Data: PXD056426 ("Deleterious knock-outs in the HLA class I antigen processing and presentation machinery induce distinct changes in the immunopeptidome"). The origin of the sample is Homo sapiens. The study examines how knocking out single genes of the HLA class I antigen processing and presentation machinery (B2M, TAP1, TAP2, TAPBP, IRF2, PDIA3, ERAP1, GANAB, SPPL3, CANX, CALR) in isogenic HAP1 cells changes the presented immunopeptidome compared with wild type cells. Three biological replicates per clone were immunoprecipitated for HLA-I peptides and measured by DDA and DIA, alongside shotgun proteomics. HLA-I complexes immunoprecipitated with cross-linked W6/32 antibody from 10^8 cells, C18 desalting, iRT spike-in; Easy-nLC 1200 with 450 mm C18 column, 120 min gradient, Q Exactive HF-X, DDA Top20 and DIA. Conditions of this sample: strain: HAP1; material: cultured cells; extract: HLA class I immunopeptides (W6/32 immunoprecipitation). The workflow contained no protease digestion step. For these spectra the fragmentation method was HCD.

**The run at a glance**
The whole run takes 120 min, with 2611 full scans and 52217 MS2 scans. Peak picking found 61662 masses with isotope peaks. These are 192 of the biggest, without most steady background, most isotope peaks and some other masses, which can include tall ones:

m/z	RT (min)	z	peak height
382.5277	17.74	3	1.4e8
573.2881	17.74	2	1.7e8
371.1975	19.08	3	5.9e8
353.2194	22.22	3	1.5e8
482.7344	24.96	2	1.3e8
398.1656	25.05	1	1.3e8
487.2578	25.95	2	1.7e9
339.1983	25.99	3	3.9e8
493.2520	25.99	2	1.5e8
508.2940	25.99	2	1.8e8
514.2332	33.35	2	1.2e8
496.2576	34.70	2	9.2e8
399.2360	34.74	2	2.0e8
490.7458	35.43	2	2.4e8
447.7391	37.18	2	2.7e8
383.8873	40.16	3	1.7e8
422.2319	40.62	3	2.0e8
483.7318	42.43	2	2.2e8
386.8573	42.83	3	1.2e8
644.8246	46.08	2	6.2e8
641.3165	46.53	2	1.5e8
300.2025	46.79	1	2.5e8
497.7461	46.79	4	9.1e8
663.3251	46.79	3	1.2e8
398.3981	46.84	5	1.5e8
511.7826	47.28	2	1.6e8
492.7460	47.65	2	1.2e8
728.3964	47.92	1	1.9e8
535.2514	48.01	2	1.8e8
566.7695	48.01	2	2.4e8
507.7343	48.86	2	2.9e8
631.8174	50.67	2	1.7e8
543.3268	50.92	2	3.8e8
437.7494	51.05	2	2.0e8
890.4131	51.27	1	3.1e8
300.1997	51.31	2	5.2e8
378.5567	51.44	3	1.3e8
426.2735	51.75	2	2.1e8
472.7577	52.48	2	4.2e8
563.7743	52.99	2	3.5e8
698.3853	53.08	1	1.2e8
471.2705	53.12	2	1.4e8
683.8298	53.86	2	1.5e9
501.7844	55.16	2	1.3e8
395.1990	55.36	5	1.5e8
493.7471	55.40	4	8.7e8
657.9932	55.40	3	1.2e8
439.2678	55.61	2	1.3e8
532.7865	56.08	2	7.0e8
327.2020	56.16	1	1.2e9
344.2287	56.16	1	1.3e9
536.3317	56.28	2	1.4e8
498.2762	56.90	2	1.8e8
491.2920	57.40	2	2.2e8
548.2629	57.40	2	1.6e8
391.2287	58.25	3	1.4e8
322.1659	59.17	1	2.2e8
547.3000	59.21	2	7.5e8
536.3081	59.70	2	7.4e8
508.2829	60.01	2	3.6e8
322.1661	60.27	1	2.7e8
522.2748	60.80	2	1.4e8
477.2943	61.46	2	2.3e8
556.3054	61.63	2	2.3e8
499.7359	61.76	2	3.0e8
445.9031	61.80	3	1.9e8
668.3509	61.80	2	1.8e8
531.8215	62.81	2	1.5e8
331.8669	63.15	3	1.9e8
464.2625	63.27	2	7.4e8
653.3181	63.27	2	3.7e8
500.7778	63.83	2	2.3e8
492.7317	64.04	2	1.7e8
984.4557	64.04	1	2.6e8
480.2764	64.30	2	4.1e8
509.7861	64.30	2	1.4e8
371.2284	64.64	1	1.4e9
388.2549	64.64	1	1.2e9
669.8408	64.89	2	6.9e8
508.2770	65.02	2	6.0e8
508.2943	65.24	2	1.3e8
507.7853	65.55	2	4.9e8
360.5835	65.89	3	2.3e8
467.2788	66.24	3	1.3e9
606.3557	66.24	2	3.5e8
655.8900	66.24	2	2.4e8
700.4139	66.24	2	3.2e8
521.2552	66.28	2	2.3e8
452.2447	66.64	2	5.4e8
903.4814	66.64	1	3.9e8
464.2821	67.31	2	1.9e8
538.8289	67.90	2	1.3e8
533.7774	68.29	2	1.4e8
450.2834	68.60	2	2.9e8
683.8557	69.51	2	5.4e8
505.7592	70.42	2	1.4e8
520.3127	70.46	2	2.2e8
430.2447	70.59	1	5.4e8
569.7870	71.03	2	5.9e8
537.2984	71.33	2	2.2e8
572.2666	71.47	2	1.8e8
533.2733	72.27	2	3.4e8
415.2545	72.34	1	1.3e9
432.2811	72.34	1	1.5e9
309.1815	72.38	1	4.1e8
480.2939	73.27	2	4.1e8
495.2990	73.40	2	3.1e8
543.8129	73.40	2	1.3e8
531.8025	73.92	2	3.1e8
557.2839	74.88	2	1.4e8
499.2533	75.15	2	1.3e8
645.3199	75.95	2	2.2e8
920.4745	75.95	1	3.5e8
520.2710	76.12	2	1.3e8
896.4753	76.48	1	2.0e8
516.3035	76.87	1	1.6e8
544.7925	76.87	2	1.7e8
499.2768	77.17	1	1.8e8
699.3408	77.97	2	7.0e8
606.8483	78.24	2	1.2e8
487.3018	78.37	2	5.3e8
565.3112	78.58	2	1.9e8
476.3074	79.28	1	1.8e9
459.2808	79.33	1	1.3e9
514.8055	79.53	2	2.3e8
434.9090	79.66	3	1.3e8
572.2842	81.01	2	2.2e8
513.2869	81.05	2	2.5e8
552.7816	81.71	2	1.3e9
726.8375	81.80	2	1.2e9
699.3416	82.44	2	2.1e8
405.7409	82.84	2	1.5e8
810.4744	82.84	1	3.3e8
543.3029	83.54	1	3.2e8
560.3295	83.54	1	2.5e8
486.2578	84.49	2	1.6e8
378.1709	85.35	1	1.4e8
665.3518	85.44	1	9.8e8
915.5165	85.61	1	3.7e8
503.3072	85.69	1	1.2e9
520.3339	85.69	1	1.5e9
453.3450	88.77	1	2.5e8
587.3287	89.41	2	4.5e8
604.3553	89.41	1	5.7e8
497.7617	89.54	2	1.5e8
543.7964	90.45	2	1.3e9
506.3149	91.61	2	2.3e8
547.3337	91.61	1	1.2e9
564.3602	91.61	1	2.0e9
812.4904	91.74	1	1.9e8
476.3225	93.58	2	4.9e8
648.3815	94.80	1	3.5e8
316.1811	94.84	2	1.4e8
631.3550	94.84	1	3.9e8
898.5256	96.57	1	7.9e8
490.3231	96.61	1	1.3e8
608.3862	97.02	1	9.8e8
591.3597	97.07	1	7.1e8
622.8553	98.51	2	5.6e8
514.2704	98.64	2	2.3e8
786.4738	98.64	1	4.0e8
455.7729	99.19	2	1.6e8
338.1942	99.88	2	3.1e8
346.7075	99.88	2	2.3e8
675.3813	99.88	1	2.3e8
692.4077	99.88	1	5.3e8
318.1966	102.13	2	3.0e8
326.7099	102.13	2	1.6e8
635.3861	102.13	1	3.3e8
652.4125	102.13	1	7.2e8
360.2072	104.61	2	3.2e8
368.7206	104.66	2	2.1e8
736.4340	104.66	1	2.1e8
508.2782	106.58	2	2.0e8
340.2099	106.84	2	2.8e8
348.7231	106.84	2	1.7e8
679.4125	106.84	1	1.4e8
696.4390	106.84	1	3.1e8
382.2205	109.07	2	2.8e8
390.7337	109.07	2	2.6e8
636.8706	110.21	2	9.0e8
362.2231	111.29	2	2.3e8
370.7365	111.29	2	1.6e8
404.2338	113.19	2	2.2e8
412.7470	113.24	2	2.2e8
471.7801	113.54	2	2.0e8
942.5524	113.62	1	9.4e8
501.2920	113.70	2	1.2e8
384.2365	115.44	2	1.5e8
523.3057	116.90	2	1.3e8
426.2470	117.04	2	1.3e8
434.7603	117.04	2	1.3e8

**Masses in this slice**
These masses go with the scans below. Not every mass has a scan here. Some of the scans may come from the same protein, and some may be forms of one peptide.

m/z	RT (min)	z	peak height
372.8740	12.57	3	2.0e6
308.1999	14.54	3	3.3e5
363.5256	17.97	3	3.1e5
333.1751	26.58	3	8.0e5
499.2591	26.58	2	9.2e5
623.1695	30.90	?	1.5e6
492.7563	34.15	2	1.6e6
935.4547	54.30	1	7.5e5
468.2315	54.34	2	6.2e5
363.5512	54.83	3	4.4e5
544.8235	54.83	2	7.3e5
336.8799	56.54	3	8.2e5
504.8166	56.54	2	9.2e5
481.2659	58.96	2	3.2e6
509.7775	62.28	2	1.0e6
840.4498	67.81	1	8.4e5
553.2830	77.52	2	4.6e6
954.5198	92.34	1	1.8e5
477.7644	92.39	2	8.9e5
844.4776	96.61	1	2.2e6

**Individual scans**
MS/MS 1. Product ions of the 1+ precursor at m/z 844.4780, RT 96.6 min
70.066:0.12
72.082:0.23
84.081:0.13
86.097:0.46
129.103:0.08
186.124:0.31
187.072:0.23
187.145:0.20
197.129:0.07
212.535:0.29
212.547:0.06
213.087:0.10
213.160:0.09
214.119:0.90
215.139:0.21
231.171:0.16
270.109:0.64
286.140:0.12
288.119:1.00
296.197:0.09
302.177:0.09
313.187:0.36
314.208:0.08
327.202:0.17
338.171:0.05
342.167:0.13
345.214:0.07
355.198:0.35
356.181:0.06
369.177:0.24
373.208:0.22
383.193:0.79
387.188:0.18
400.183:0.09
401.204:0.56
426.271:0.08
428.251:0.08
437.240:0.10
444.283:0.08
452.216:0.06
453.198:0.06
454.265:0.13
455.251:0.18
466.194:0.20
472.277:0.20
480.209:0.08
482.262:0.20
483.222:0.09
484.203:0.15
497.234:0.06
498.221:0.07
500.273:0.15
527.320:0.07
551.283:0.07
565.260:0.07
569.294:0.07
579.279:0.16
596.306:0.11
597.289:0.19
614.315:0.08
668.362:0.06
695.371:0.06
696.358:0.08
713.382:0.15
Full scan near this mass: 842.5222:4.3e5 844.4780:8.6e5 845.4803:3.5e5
What each peak is:
* 288.119 = b(3)
* 383.193 = b(4)-H2O
* 401.204 = b(4)
* 86.097 = immonium L/I
* 313.187 = internal-VNV
* 72.082 = immonium V
* 187.072 = b(2)
* 373.208 = a(4)
* 482.262 = b(5)-H2O
* 472.277 = a(5)
* 597.289 = b(6)-NH3
* 327.202 = y(3)-H2O
* 231.171 = y(2)
* 500.273 = b(5)
* 713.382 = b(7)
* 596.306 = b(6)-H2O
* 213.160 = y(2)-H2O
* 296.197 = internal-TIV-H2O
* 428.251 = internal-TIVN
* 696.358 = b(7)-NH3
* 614.315 = b(6)
* 314.208 = internal-TIV
* 426.271 = y(4)-H2O
* 444.283 = y(4)
* 345.214 = y(3)
* 695.371 = b(7)-H2O
Likeliest peptide: GETIVNVL
Match probability: 0.99
Source protein: Disco-interacting protein 2 homolog B (DIP2B, Q9P265)

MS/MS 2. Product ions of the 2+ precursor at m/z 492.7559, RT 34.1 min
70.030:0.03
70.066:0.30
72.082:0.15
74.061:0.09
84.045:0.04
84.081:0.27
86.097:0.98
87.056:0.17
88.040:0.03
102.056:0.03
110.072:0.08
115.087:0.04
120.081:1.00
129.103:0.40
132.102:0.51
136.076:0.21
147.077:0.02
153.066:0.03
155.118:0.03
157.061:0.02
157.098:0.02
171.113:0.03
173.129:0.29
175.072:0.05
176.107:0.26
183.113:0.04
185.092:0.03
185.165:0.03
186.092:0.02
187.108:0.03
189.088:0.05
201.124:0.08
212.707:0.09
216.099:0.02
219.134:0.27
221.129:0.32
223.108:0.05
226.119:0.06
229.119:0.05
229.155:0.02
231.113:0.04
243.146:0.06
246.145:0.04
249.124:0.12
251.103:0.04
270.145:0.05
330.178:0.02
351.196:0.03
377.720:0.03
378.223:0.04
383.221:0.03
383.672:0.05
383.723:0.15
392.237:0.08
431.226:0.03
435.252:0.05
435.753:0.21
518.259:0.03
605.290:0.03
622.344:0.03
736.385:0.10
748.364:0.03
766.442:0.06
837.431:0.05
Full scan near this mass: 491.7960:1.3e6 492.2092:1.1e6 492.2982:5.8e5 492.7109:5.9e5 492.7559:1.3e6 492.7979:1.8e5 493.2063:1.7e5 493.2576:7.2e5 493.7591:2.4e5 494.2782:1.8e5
What each peak is:
* 120.081 = immonium F
* 86.097 = immonium L/I
* 132.102 = y(1)
* 221.129 = a(2)
* 219.134 = y(2)
* 84.081 = immonium K-NH3
* 87.056 = immonium N
* 249.124 = b(2)
* 736.385 = y(7)
* 74.061 = immonium T
* 201.124 = y(2)-H2O
* 243.146 = internal-NK
* 837.431 = y(8)
* 175.072 = internal-SS
* 189.088 = internal-ST
* 231.113 = b(2)-H2O
* 431.226 = internal-TNKS
* 622.344 = y(6)
* 748.364 = b(7)-H2O
* 147.077 = internal-SS-CO
* 157.061 = internal-SS-H2O
* 216.099 = internal-TN
* 330.178 = internal-NKS
Likeliest peptide: FTNKSTSSL
Match probability: 0.98
Source protein: Fanconi anemia group M protein (FANCM, Q8IYD8)

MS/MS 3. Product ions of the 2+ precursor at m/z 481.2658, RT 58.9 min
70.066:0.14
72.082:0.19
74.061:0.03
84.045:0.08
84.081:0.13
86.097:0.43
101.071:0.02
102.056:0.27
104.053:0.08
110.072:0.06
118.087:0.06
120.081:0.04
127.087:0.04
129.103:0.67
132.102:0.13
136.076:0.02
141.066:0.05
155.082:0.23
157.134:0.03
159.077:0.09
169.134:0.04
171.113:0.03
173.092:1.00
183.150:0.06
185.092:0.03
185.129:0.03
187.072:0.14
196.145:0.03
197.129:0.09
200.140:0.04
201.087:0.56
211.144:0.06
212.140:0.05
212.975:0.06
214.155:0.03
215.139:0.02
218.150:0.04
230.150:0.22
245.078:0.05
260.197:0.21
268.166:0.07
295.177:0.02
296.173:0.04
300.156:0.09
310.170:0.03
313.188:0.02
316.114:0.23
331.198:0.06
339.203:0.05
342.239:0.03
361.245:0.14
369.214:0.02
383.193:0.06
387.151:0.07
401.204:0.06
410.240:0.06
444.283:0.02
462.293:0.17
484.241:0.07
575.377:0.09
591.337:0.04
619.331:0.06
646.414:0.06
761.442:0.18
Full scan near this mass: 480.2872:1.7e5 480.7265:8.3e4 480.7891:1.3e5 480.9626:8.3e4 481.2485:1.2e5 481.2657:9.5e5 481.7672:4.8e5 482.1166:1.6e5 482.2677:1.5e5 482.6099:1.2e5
What each peak is:
* 173.092 = a(2)
* 201.087 = b(2)
* 86.097 = immonium L/I
* 102.056 = immonium E
* 316.114 = b(3)
* 230.150 = internal-TK
* 260.197 = y(2)
* 761.442 = y(7)
* 462.293 = y(4)
* 361.245 = y(3)
* 187.072 = internal-DA
* 132.102 = y(1)
* 84.081 = immonium K-NH3
* 159.077 = internal-DA-CO
* 197.129 = internal-LT-H2O
* 575.377 = y(5)
* 300.156 = internal-DAL
* 84.045 = immonium E-H2O
* 387.151 = b(4)
* 646.414 = y(6)
* 331.198 = internal-TTK
* 401.204 = internal-DALT
* 245.078 = internal-ED
* 212.140 = internal-TK-H2O
* 185.129 = internal-AL
* 157.134 = internal-AL-CO
* 74.061 = immonium T
* 444.283 = y(4)-H2O
* 313.188 = internal-TTK-H2O
* 215.139 = internal-LT
Likeliest peptide: AEDALTTKL
Match probability: 0.99
Source protein: Ketimine reductase mu-crystallin (CRYM, Q14894)

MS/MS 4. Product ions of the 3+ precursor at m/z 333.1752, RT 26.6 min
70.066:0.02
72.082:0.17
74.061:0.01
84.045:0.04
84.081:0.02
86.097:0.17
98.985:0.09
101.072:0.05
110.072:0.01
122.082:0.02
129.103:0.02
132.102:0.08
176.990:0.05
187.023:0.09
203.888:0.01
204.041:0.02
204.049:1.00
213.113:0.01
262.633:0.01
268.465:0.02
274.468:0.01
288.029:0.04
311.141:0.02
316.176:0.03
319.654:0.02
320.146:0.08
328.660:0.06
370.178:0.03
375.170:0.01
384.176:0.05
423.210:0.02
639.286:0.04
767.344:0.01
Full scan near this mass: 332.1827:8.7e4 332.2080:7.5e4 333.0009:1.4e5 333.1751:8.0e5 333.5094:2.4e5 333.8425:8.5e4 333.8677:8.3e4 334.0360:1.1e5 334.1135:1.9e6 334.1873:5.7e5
What each peak is:
* 86.097 = immonium L/I
* 72.082 = immonium V
* 132.102 = y(1)
* 320.146 = b(5)++
* 101.072 = immonium Q
* 384.176 = b(6)++
* 639.286 = b(5)
* 84.045 = immonium E-H2O
* 423.210 = b(3)
* 311.141 = b(5)-H2O++
* 767.344 = b(6)
* 375.170 = b(6)-H2O++
* 74.061 = immonium T
* 110.072 = immonium H
* 262.633 = b(4)++
Likeliest peptide: REHTDQVL
Match probability: 0.99
Source protein: F-box/WD repeat-containing protein 5 (FBXW5, Q969U6)

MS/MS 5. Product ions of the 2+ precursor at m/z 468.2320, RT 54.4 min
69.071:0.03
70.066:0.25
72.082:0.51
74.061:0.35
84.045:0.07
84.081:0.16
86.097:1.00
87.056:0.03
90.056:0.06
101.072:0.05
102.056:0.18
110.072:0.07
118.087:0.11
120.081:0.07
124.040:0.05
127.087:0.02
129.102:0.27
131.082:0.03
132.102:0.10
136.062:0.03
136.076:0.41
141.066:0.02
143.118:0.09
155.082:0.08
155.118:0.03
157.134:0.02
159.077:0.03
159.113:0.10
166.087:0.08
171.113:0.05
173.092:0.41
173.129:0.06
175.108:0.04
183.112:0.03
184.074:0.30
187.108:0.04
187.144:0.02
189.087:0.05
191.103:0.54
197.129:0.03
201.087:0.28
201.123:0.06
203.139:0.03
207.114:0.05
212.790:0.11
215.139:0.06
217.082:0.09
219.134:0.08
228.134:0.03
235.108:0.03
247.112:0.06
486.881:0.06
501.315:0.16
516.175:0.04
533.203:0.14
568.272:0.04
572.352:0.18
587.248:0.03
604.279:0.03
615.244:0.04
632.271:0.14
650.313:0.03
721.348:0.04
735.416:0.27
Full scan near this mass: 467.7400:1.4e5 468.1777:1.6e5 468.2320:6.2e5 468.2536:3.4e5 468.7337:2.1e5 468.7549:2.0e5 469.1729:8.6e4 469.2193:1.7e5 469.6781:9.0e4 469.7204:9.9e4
What each peak is:
* 86.097 = immonium L/I
* 191.103 = y(2)
* 72.082 = immonium V
* 173.092 = y(2)-H2O
* 74.061 = immonium T
* 632.271 = b(6)
* 533.203 = b(5)
* 90.056 = y(1)
* 247.112 = b(2)
* 568.272 = b(6)-CH4SO
* 615.244 = b(6)-NH3
* 516.175 = b(5)-NH3
* 87.056 = immonium N
* 604.279 = a(6)
* 183.112 = b(2)-CH4SO
Likeliest peptide: VM(ox)DGNVITA
Match probability: 0.85
Source protein: Ketimine reductase mu-crystallin (CRYM, Q14894)

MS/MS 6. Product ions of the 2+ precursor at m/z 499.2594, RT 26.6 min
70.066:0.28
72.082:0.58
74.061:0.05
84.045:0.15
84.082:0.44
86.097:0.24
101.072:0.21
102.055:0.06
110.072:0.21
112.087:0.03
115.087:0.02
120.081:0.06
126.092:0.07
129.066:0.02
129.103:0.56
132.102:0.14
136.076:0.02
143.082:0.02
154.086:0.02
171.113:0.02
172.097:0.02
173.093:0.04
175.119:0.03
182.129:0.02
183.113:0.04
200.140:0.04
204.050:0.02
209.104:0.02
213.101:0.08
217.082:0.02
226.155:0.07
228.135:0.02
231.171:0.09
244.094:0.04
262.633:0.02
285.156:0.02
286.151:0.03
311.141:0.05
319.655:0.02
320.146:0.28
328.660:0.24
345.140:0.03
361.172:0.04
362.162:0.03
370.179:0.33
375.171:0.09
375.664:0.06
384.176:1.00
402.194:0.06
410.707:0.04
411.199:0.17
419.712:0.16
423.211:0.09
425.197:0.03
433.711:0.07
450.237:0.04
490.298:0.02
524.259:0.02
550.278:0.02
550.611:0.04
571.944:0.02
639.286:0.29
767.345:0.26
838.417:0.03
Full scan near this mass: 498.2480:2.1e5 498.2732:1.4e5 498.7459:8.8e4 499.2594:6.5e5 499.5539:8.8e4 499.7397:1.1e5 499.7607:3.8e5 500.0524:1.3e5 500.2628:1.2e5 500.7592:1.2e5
The same neutral mass as scan 4, in a different charge state and at about the same time. Recurring here: that scan's b(3), b(4)++, b(5), b(5)++, b(6), b(6)++ and y(1).
What each peak is:
* 384.176 = b(6)++
* 72.082 = immonium V
* 639.286 = b(5)
* 320.146 = b(5)++
* 767.345 = b(6)
* 86.097 = immonium L/I
* 101.072 = immonium Q
* 110.072 = immonium H
* 84.045 = immonium E-H2O
* 132.102 = y(1)
* 423.211 = b(3)
* 231.171 = y(2)
* 375.171 = b(6)-H2O++
* 433.711 = b(7)++
* 102.055 = immonium E
* 375.664 = b(6)-NH3++
* 74.061 = immonium T
* 311.141 = b(5)-H2O++
* 200.140 = internal-QV-CO
* 244.094 = internal-DQ
* 286.151 = b(2)
* 425.197 = b(7)-NH3++
* 112.087 = immonium R-NH3
* 345.140 = internal-TDQ
* 217.082 = internal-TD
* 262.633 = b(4)++
* 524.259 = b(4)
* 228.135 = internal-QV
Likeliest peptide: REHTDQVL
Match probability: 0.95
Source protein: F-box/WD repeat-containing protein 5 (FBXW5, Q969U6)

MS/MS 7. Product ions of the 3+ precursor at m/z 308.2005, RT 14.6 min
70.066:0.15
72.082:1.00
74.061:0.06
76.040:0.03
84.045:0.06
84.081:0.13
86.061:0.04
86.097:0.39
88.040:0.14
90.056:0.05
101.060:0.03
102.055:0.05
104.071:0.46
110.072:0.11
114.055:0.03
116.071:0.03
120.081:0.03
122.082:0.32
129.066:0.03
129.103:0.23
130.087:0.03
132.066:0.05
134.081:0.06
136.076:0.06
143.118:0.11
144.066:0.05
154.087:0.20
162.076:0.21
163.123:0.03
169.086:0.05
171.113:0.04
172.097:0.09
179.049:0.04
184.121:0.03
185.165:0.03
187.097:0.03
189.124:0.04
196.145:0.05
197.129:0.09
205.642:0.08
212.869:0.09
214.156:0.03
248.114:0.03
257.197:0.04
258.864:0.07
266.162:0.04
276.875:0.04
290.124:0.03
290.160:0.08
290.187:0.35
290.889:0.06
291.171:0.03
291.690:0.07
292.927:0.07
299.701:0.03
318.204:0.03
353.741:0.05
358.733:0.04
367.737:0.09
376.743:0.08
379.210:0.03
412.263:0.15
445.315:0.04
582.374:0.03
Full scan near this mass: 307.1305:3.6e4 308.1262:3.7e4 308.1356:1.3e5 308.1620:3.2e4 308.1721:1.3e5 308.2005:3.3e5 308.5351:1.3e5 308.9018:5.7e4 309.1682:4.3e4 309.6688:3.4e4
What each peak is:
* 72.082 = immonium V
* 86.097 = immonium L/I
* 412.263 = y(8)++
* 84.081 = immonium K-NH3
* 110.072 = immonium H
* 143.118 = a(2)
* 367.737 = b(7)++
* 376.743 = y(7)++
* 291.690 = y(5)++
* 90.056 = y(1)
* 189.124 = y(2)
* 171.113 = b(2)
* 358.733 = b(7)-H2O++
* 445.315 = y(4)
* 582.374 = y(5)
* 379.210 = internal-AGIH
Likeliest peptide: VAGIHKKVA
Match probability: 0.99
Source protein: Large ribosomal subunit protein eL13 (RPL13, P26373)

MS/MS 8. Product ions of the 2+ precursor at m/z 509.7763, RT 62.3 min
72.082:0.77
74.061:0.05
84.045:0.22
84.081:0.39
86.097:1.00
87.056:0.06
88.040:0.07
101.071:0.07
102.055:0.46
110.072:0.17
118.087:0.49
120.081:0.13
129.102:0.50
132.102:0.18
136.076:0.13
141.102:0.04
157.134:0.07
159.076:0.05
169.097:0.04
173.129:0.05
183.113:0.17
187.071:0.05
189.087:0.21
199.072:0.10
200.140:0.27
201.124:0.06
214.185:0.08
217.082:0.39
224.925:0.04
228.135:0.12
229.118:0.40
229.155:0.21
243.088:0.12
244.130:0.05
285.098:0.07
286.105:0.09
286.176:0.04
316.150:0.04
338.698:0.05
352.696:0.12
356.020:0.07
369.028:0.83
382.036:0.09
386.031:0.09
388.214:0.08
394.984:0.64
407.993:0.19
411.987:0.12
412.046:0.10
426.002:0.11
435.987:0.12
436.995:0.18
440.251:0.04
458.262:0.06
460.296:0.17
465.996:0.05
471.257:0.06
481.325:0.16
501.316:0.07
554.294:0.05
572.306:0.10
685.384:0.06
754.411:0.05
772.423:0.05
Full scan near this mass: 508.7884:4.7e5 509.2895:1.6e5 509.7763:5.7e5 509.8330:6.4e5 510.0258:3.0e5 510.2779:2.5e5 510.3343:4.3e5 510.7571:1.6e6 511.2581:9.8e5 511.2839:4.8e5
What each peak is:
* 86.097 = immonium L/I
* 72.082 = immonium V
* 118.087 = y(1)
* 102.055 = immonium E
* 229.118 = y(2)-H2O
* 84.081 = immonium K-NH3
* 200.140 = a(2)
* 84.045 = immonium E-H2O
* 228.135 = b(2)
* 572.306 = b(5)
* 88.040 = immonium D
* 685.384 = b(6)
* 87.056 = a(1)
* 471.257 = b(4)
* 458.262 = internal-LKDT
* 74.061 = immonium T
* 754.411 = b(7)-H2O
* 772.423 = b(7)
* 554.294 = b(5)-H2O
* 316.150 = y(3)-H2O
Likeliest peptide: NLKDTISEV
Match probability: 0.99
Source protein: Fanconi anemia group M protein (FANCM, Q8IYD8)

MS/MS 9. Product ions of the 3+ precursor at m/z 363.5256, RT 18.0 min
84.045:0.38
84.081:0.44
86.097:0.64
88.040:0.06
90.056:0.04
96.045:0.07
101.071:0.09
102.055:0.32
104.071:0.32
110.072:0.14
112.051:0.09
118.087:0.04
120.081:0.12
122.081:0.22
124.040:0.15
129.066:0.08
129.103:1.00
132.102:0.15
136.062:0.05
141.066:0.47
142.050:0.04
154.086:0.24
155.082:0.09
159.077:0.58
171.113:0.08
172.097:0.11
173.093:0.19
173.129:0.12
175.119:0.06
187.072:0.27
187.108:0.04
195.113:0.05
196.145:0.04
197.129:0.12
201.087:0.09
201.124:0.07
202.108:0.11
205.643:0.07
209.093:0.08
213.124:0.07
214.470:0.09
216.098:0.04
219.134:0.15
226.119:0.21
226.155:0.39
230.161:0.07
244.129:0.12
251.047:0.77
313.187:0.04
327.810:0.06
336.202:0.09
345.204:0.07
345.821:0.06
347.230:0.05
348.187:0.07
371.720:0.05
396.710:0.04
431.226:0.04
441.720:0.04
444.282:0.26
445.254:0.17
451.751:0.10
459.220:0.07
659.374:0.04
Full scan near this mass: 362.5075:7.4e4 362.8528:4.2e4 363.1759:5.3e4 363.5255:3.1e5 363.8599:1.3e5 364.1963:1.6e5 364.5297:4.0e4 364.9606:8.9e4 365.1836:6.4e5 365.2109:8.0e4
What each peak is:
* 86.097 = immonium L/I
* 159.077 = a(2)
* 84.081 = immonium K-NH3
* 84.045 = immonium E-H2O
* 102.055 = immonium E
* 187.072 = b(2)
* 444.282 = y(4)
* 219.134 = y(2)
* 132.102 = y(1)
* 451.751 = y(8)++
* 101.071 = immonium Q
* 201.124 = y(2)-H2O
* 459.220 = internal-DKSQ
* 88.040 = immonium D
* 347.230 = y(3)
* 659.374 = y(6)
* 313.187 = internal-PKS
Likeliest peptide: GEDKSQPKSI
Match probability: 0.99
Source protein: Protein phosphatase 1 regulatory subunit 12A (PPP1R12A, O14974)

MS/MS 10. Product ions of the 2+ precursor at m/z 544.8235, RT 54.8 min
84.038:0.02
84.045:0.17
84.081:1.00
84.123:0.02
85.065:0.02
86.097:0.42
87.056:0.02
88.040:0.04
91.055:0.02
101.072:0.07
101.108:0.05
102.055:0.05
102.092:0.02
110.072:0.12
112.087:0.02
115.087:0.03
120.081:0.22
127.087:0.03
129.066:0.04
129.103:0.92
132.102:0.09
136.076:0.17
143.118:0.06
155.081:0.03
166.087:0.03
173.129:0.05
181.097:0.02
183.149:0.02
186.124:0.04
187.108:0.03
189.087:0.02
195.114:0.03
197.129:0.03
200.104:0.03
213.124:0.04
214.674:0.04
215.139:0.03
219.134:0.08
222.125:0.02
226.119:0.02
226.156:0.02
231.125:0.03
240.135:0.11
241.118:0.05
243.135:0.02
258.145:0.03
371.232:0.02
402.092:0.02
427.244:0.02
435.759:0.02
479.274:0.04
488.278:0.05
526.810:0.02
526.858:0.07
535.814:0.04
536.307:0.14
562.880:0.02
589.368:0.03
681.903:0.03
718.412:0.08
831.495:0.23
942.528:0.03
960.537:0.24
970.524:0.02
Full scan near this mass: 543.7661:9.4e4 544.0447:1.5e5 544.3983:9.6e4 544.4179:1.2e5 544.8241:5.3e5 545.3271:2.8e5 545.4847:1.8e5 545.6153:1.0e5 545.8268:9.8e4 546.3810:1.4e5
What each peak is:
* 84.081 = immonium K-NH3
* 86.097 = immonium L/I
* 960.537 = y(8)
* 831.495 = y(7)
* 84.045 = immonium E-H2O
* 536.307 = prec-NH3++
* 240.135 = b(2)-H2O
* 132.102 = y(1)
* 718.412 = y(6)
* 219.134 = y(2)
* 102.055 = immonium E
* 241.118 = b(2)-NH3
* 101.108 = a(1)
* 479.274 = b(8)++
* 535.814 = prec-H2O++
* 258.145 = b(2)
* 942.528 = y(8)-H2O
* 589.368 = y(5)
* 112.087 = immonium R-NH3
* 435.759 = b(7)++
* 427.244 = b(7)-NH3++
* 371.232 = b(3)
Likeliest peptide: KELERLTSL
Match probability: 0.99
Source protein: DnaJ homolog subfamily B member 14 (DNAJB14, Q8TBM8)

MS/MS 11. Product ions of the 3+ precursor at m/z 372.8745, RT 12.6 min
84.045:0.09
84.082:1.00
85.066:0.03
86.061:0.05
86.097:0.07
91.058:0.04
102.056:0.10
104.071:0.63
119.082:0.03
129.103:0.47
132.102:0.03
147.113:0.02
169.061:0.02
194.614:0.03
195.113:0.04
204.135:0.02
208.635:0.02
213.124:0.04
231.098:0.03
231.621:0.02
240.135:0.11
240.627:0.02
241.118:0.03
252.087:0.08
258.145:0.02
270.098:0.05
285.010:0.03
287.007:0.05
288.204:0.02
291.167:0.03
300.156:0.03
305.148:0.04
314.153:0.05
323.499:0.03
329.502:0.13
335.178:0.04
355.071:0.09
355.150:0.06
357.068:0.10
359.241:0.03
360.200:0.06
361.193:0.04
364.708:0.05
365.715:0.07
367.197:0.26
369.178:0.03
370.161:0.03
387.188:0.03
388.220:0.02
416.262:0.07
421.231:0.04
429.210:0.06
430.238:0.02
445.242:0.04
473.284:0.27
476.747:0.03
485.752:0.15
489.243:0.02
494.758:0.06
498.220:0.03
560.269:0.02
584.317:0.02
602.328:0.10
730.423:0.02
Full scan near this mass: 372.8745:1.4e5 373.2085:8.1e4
What each peak is:
* 84.082 = immonium K-NH3
* 473.284 = y(5)
* 367.197 = prec-NH3+++
* 485.752 = y(9)-H2O++
* 240.135 = b(2)-H2O
* 602.328 = y(6)
* 102.056 = immonium E
* 84.045 = immonium E-H2O
* 86.097 = immonium L/I
* 416.262 = y(4)
* 365.715 = y(7)++
* 494.758 = y(9)++
* 314.153 = b(5)-NH3++
* 421.231 = y(8)-H2O++
* 387.188 = b(3)
* 241.118 = b(2)-NH3
* 359.241 = y(3)
* 369.178 = b(3)-H2O
* 370.161 = b(3)-NH3
* 132.102 = y(1)
* 258.145 = b(2)
* 584.317 = y(6)-H2O
* 288.204 = y(2)
* 208.635 = y(4)++
* 430.238 = y(8)++
* 730.423 = y(7)
Likeliest peptide: KEEKEGGARL
Match probability: 0.99
Source protein: E3 ubiquitin-protein ligase CHIP (STUB1, Q9UNE7)

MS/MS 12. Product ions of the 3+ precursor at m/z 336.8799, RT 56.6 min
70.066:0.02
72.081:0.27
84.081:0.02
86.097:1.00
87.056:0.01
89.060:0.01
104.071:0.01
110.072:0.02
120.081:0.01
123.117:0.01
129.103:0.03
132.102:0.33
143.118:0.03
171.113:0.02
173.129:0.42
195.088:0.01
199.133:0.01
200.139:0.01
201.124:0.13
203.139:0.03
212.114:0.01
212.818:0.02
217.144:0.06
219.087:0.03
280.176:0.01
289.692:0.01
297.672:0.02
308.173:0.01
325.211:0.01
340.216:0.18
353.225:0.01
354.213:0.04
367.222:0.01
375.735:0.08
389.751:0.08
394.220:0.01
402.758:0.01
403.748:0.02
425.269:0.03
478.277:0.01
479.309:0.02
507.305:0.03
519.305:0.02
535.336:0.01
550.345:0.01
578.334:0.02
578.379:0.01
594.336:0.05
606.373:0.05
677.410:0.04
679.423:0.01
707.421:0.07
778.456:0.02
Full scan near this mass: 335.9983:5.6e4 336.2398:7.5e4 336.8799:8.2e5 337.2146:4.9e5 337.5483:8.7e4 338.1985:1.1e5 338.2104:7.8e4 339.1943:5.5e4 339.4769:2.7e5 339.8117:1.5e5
What each peak is:
* 86.097 = immonium L/I
* 173.129 = a(2)
* 132.102 = y(1)
* 72.081 = immonium V
* 201.124 = b(2)
* 707.421 = b(7)
* 594.336 = b(6)
* 354.213 = b(7)++
* 143.118 = internal-GI-CO
* 203.139 = y(2)
* 84.081 = immonium K-NH3
* 403.748 = b(8)++
* 297.672 = b(6)++
* 171.113 = internal-GI
* 110.072 = immonium H
* 519.305 = b(5)-H2O
* 308.173 = internal-HGI
* 394.220 = internal-AKHG
* 195.088 = internal-HG
* 679.423 = a(7)
* 200.139 = internal-AK
Likeliest peptide: SLAKHGIVAL
Match probability: 0.98
Source protein: T-complex protein 1 subunit zeta-2 (CCT6B, Q92526)

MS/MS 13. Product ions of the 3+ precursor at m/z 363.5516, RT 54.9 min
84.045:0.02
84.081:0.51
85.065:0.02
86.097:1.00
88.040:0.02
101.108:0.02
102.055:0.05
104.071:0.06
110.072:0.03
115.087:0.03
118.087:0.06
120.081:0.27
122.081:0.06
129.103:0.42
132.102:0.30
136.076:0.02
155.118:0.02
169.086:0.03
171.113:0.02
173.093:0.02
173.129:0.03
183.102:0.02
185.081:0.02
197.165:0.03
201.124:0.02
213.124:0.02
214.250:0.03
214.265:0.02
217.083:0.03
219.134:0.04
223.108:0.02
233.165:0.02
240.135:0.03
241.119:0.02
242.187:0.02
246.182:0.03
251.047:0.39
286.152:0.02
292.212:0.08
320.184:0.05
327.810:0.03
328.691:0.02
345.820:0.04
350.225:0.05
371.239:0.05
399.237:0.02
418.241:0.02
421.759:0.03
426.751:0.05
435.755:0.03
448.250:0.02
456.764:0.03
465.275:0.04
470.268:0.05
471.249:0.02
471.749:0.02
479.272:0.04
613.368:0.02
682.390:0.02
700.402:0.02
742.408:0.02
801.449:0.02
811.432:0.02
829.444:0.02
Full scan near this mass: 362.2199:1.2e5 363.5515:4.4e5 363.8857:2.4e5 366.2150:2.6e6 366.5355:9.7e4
The same neutral mass as scan 10, at another charge and at about the same time. The peaks in common include that scan's b(7)++, b(8)++, y(1) and y(2).
What each peak is:
* 86.097 = immonium L/I
* 84.081 = immonium K-NH3
* 132.102 = y(1)
* 470.268 = b(8)-H2O++
* 320.184 = y(3)
* 371.239 = internal-RLT
* 102.055 = immonium E
* 426.751 = b(7)-H2O++
* 479.272 = b(8)++
* 219.134 = y(2)
* 435.755 = b(7)++
* 240.135 = b(2)-H2O
* 700.402 = y(6)-H2O
* 201.124 = y(2)-H2O
* 84.045 = immonium E-H2O
* 101.108 = a(1)
* 399.237 = internal-LER
* 328.691 = b(5)++
* 241.119 = b(2)-NH3
Likeliest peptide: KELERLTSL
Match probability: 0.98
Source protein: DnaJ homolog subfamily B member 14 (DNAJB14, Q8TBM8)

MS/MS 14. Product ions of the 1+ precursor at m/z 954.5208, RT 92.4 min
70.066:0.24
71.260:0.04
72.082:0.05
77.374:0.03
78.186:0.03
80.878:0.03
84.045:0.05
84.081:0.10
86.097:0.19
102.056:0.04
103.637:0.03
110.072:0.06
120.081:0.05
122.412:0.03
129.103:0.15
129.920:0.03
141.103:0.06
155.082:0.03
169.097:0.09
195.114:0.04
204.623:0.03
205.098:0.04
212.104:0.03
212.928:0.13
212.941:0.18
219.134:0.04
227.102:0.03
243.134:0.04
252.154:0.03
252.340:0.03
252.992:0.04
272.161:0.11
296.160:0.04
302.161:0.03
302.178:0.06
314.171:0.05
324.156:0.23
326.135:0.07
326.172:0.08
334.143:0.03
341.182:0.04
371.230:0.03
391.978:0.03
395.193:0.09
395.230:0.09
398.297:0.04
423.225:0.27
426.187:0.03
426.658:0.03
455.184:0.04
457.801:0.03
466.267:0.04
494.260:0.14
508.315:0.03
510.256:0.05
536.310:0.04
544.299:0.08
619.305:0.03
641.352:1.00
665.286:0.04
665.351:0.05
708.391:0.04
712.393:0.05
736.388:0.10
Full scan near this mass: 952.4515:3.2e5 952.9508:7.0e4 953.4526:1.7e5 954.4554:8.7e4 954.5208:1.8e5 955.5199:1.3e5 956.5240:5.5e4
What each peak is:
* 641.352 = y(6)
* 423.225 = internal-PPEV
* 70.066 = immonium P
* 324.156 = internal-PPE
* 86.097 = immonium L/I
* 736.388 = b(7)
* 395.193 = internal-EAPP
* 544.299 = y(5)
* 326.172 = internal-PEV
* 510.256 = internal-PPEVS
* 712.393 = y(7)
* 314.171 = b(3)
* 84.045 = immonium E-H2O
* 72.082 = immonium V
* 102.056 = immonium E
* 243.134 = b(2)
* 219.134 = y(2)
* 708.391 = a(7)
* 619.305 = b(6)-H2O
Likeliest peptide: LEAPPEVSL
Match probability: 0.95
Source protein: MAP7 domain-containing protein 3 (MAP7D3, Q8IWC1)

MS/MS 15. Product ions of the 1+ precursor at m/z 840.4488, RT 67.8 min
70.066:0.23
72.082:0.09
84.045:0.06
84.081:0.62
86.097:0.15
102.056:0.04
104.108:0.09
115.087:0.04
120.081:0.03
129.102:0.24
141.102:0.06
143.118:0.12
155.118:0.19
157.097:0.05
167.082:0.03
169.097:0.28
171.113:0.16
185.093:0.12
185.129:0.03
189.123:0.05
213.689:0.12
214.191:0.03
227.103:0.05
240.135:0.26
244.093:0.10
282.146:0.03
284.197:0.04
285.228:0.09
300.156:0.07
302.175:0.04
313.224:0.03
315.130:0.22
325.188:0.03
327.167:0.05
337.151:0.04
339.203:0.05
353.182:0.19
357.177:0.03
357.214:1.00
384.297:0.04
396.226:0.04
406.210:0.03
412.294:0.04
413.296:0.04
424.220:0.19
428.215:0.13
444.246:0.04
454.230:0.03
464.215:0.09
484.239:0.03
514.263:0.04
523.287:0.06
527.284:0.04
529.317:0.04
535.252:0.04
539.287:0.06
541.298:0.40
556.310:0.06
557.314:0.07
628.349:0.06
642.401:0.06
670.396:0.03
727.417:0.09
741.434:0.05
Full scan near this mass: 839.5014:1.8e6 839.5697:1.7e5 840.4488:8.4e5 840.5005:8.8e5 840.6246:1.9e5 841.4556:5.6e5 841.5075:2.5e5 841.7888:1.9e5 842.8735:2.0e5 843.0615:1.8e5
What each peak is:
* 357.214 = y(4)
* 541.298 = y(6)
* 240.135 = internal-PAA
* 70.066 = immonium P
* 353.182 = internal-PSPA
* 424.220 = internal-PSPAA
* 171.113 = b(2)
* 86.097 = immonium L/I
* 143.118 = a(2)
* 72.082 = immonium V
* 300.156 = b(3)
* 84.045 = immonium E-H2O
* 523.287 = y(6)-H2O
* 189.123 = y(2)
* 339.203 = y(4)-H2O
* 327.167 = internal-SPAA
* 444.246 = y(5)
* 102.056 = immonium E
* 282.146 = internal-PSP
* 484.239 = b(5)
Likeliest peptide: GLEPSPAAV
Match probability: 0.99
Source protein: Disco-interacting protein 2 homolog B (DIP2B, Q9P265)

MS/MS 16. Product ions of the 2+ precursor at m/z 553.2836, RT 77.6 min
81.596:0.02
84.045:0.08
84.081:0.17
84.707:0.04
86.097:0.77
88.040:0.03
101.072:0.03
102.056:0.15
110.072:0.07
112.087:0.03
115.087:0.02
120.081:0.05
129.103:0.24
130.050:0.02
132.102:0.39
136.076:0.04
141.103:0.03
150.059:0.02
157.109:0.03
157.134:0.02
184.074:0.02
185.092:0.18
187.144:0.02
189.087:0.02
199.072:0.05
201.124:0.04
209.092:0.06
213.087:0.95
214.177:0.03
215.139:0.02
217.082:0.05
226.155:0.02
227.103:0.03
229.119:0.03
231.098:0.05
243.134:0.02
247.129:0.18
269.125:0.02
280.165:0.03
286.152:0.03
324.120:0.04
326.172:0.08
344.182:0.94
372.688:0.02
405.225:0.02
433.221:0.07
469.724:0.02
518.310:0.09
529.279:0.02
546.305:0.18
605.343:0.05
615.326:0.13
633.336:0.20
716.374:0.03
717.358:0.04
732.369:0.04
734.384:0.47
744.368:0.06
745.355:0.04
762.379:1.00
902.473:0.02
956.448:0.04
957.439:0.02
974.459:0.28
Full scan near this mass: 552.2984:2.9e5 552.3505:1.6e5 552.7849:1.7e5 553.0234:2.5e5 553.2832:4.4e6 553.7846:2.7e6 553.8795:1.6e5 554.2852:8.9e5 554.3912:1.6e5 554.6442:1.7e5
What each peak is:
* 762.379 = b(6)
* 213.087 = internal-PD
* 344.182 = y(3)
* 86.097 = immonium L/I
* 734.384 = a(6)
* 132.102 = y(1)
* 974.459 = b(8)
* 633.336 = b(5)
* 185.092 = internal-PD-CO
* 247.129 = y(2)
* 546.305 = b(4)
* 102.056 = immonium E
* 615.326 = b(5)-H2O
* 518.310 = a(4)
* 84.045 = immonium E-H2O
* 326.172 = y(3)-H2O
* 433.221 = b(3)
* 744.368 = b(6)-H2O
* 209.092 = internal-EP-H2O
* 120.081 = immonium F
* 199.072 = internal-SE-H2O
* 605.343 = a(5)
* 217.082 = internal-SE
* 745.355 = b(6)-NH3
* 956.448 = b(8)-H2O
* 201.124 = internal-LS
* 88.040 = immonium D
* 286.152 = b(2)
* 112.087 = immonium R-NH3
* 227.103 = internal-EP
* 229.119 = y(2)-H2O
* 405.225 = a(3)
* 957.439 = b(8)-NH3
* 529.279 = b(4)-NH3
* 189.087 = internal-SE-CO
* 269.125 = b(2)-NH3
* 372.688 = b(6)-H2O++
Likeliest peptide: REFLSEPDL
Match probability: 0.99
Source protein: Pre-mRNA-splicing factor ATP-dependent RNA helicase DHX16 (DHX16, O60231)

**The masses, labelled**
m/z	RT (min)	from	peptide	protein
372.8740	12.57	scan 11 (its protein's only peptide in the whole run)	KEEKEGGARL	STUB1 (rests on one peptide)
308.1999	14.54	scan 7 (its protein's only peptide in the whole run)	VAGIHKKVA	RPL13 (rests on one peptide)
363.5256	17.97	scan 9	GEDKSQPKSI	PPP1R12A
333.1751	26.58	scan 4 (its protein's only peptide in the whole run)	REHTDQVL	FBXW5 (rests on one peptide)
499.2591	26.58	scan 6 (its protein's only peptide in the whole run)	REHTDQVL	FBXW5 (rests on one peptide)
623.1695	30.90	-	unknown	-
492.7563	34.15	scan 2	FTNKSTSSL	FANCM
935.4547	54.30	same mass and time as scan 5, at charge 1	VM(ox)DGNVITA	CRYM
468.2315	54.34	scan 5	VM(ox)DGNVITA	CRYM
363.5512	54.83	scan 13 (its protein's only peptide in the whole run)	KELERLTSL	DNAJB14 (rests on one peptide)
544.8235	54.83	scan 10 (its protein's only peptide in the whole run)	KELERLTSL	DNAJB14 (rests on one peptide)
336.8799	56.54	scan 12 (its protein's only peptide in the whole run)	SLAKHGIVAL	CCT6B (rests on one peptide)
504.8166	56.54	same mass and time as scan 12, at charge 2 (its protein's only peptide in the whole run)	SLAKHGIVAL	CCT6B (rests on one peptide)
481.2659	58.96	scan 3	AEDALTTKL	CRYM
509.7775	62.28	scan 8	NLKDTISEV	FANCM
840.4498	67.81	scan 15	GLEPSPAAV	DIP2B
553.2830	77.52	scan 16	REFLSEPDL	DHX16
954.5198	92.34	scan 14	LEAPPEVSL	MAP7D3
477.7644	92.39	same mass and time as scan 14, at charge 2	LEAPPEVSL	MAP7D3
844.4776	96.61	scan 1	GETIVNVL	DIP2B

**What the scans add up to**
- Scans 1 and 15: 2 peptides of Disco-interacting protein 2 homolog B (DIP2B, Q9P265). These scans cover residues 5-13 and 552-559 of its 1576 residues.
- Scans 2 and 8: 2 peptides of Fanconi anemia group M protein (FANCM, Q8IYD8). These scans cover residues 929-937 and 1737-1745 of its 2048 residues.
- Scans 3 and 5: 2 peptides of Ketimine reductase mu-crystallin (CRYM, Q14894). These scans cover residues 68-76 and 109-117 of its 314 residues.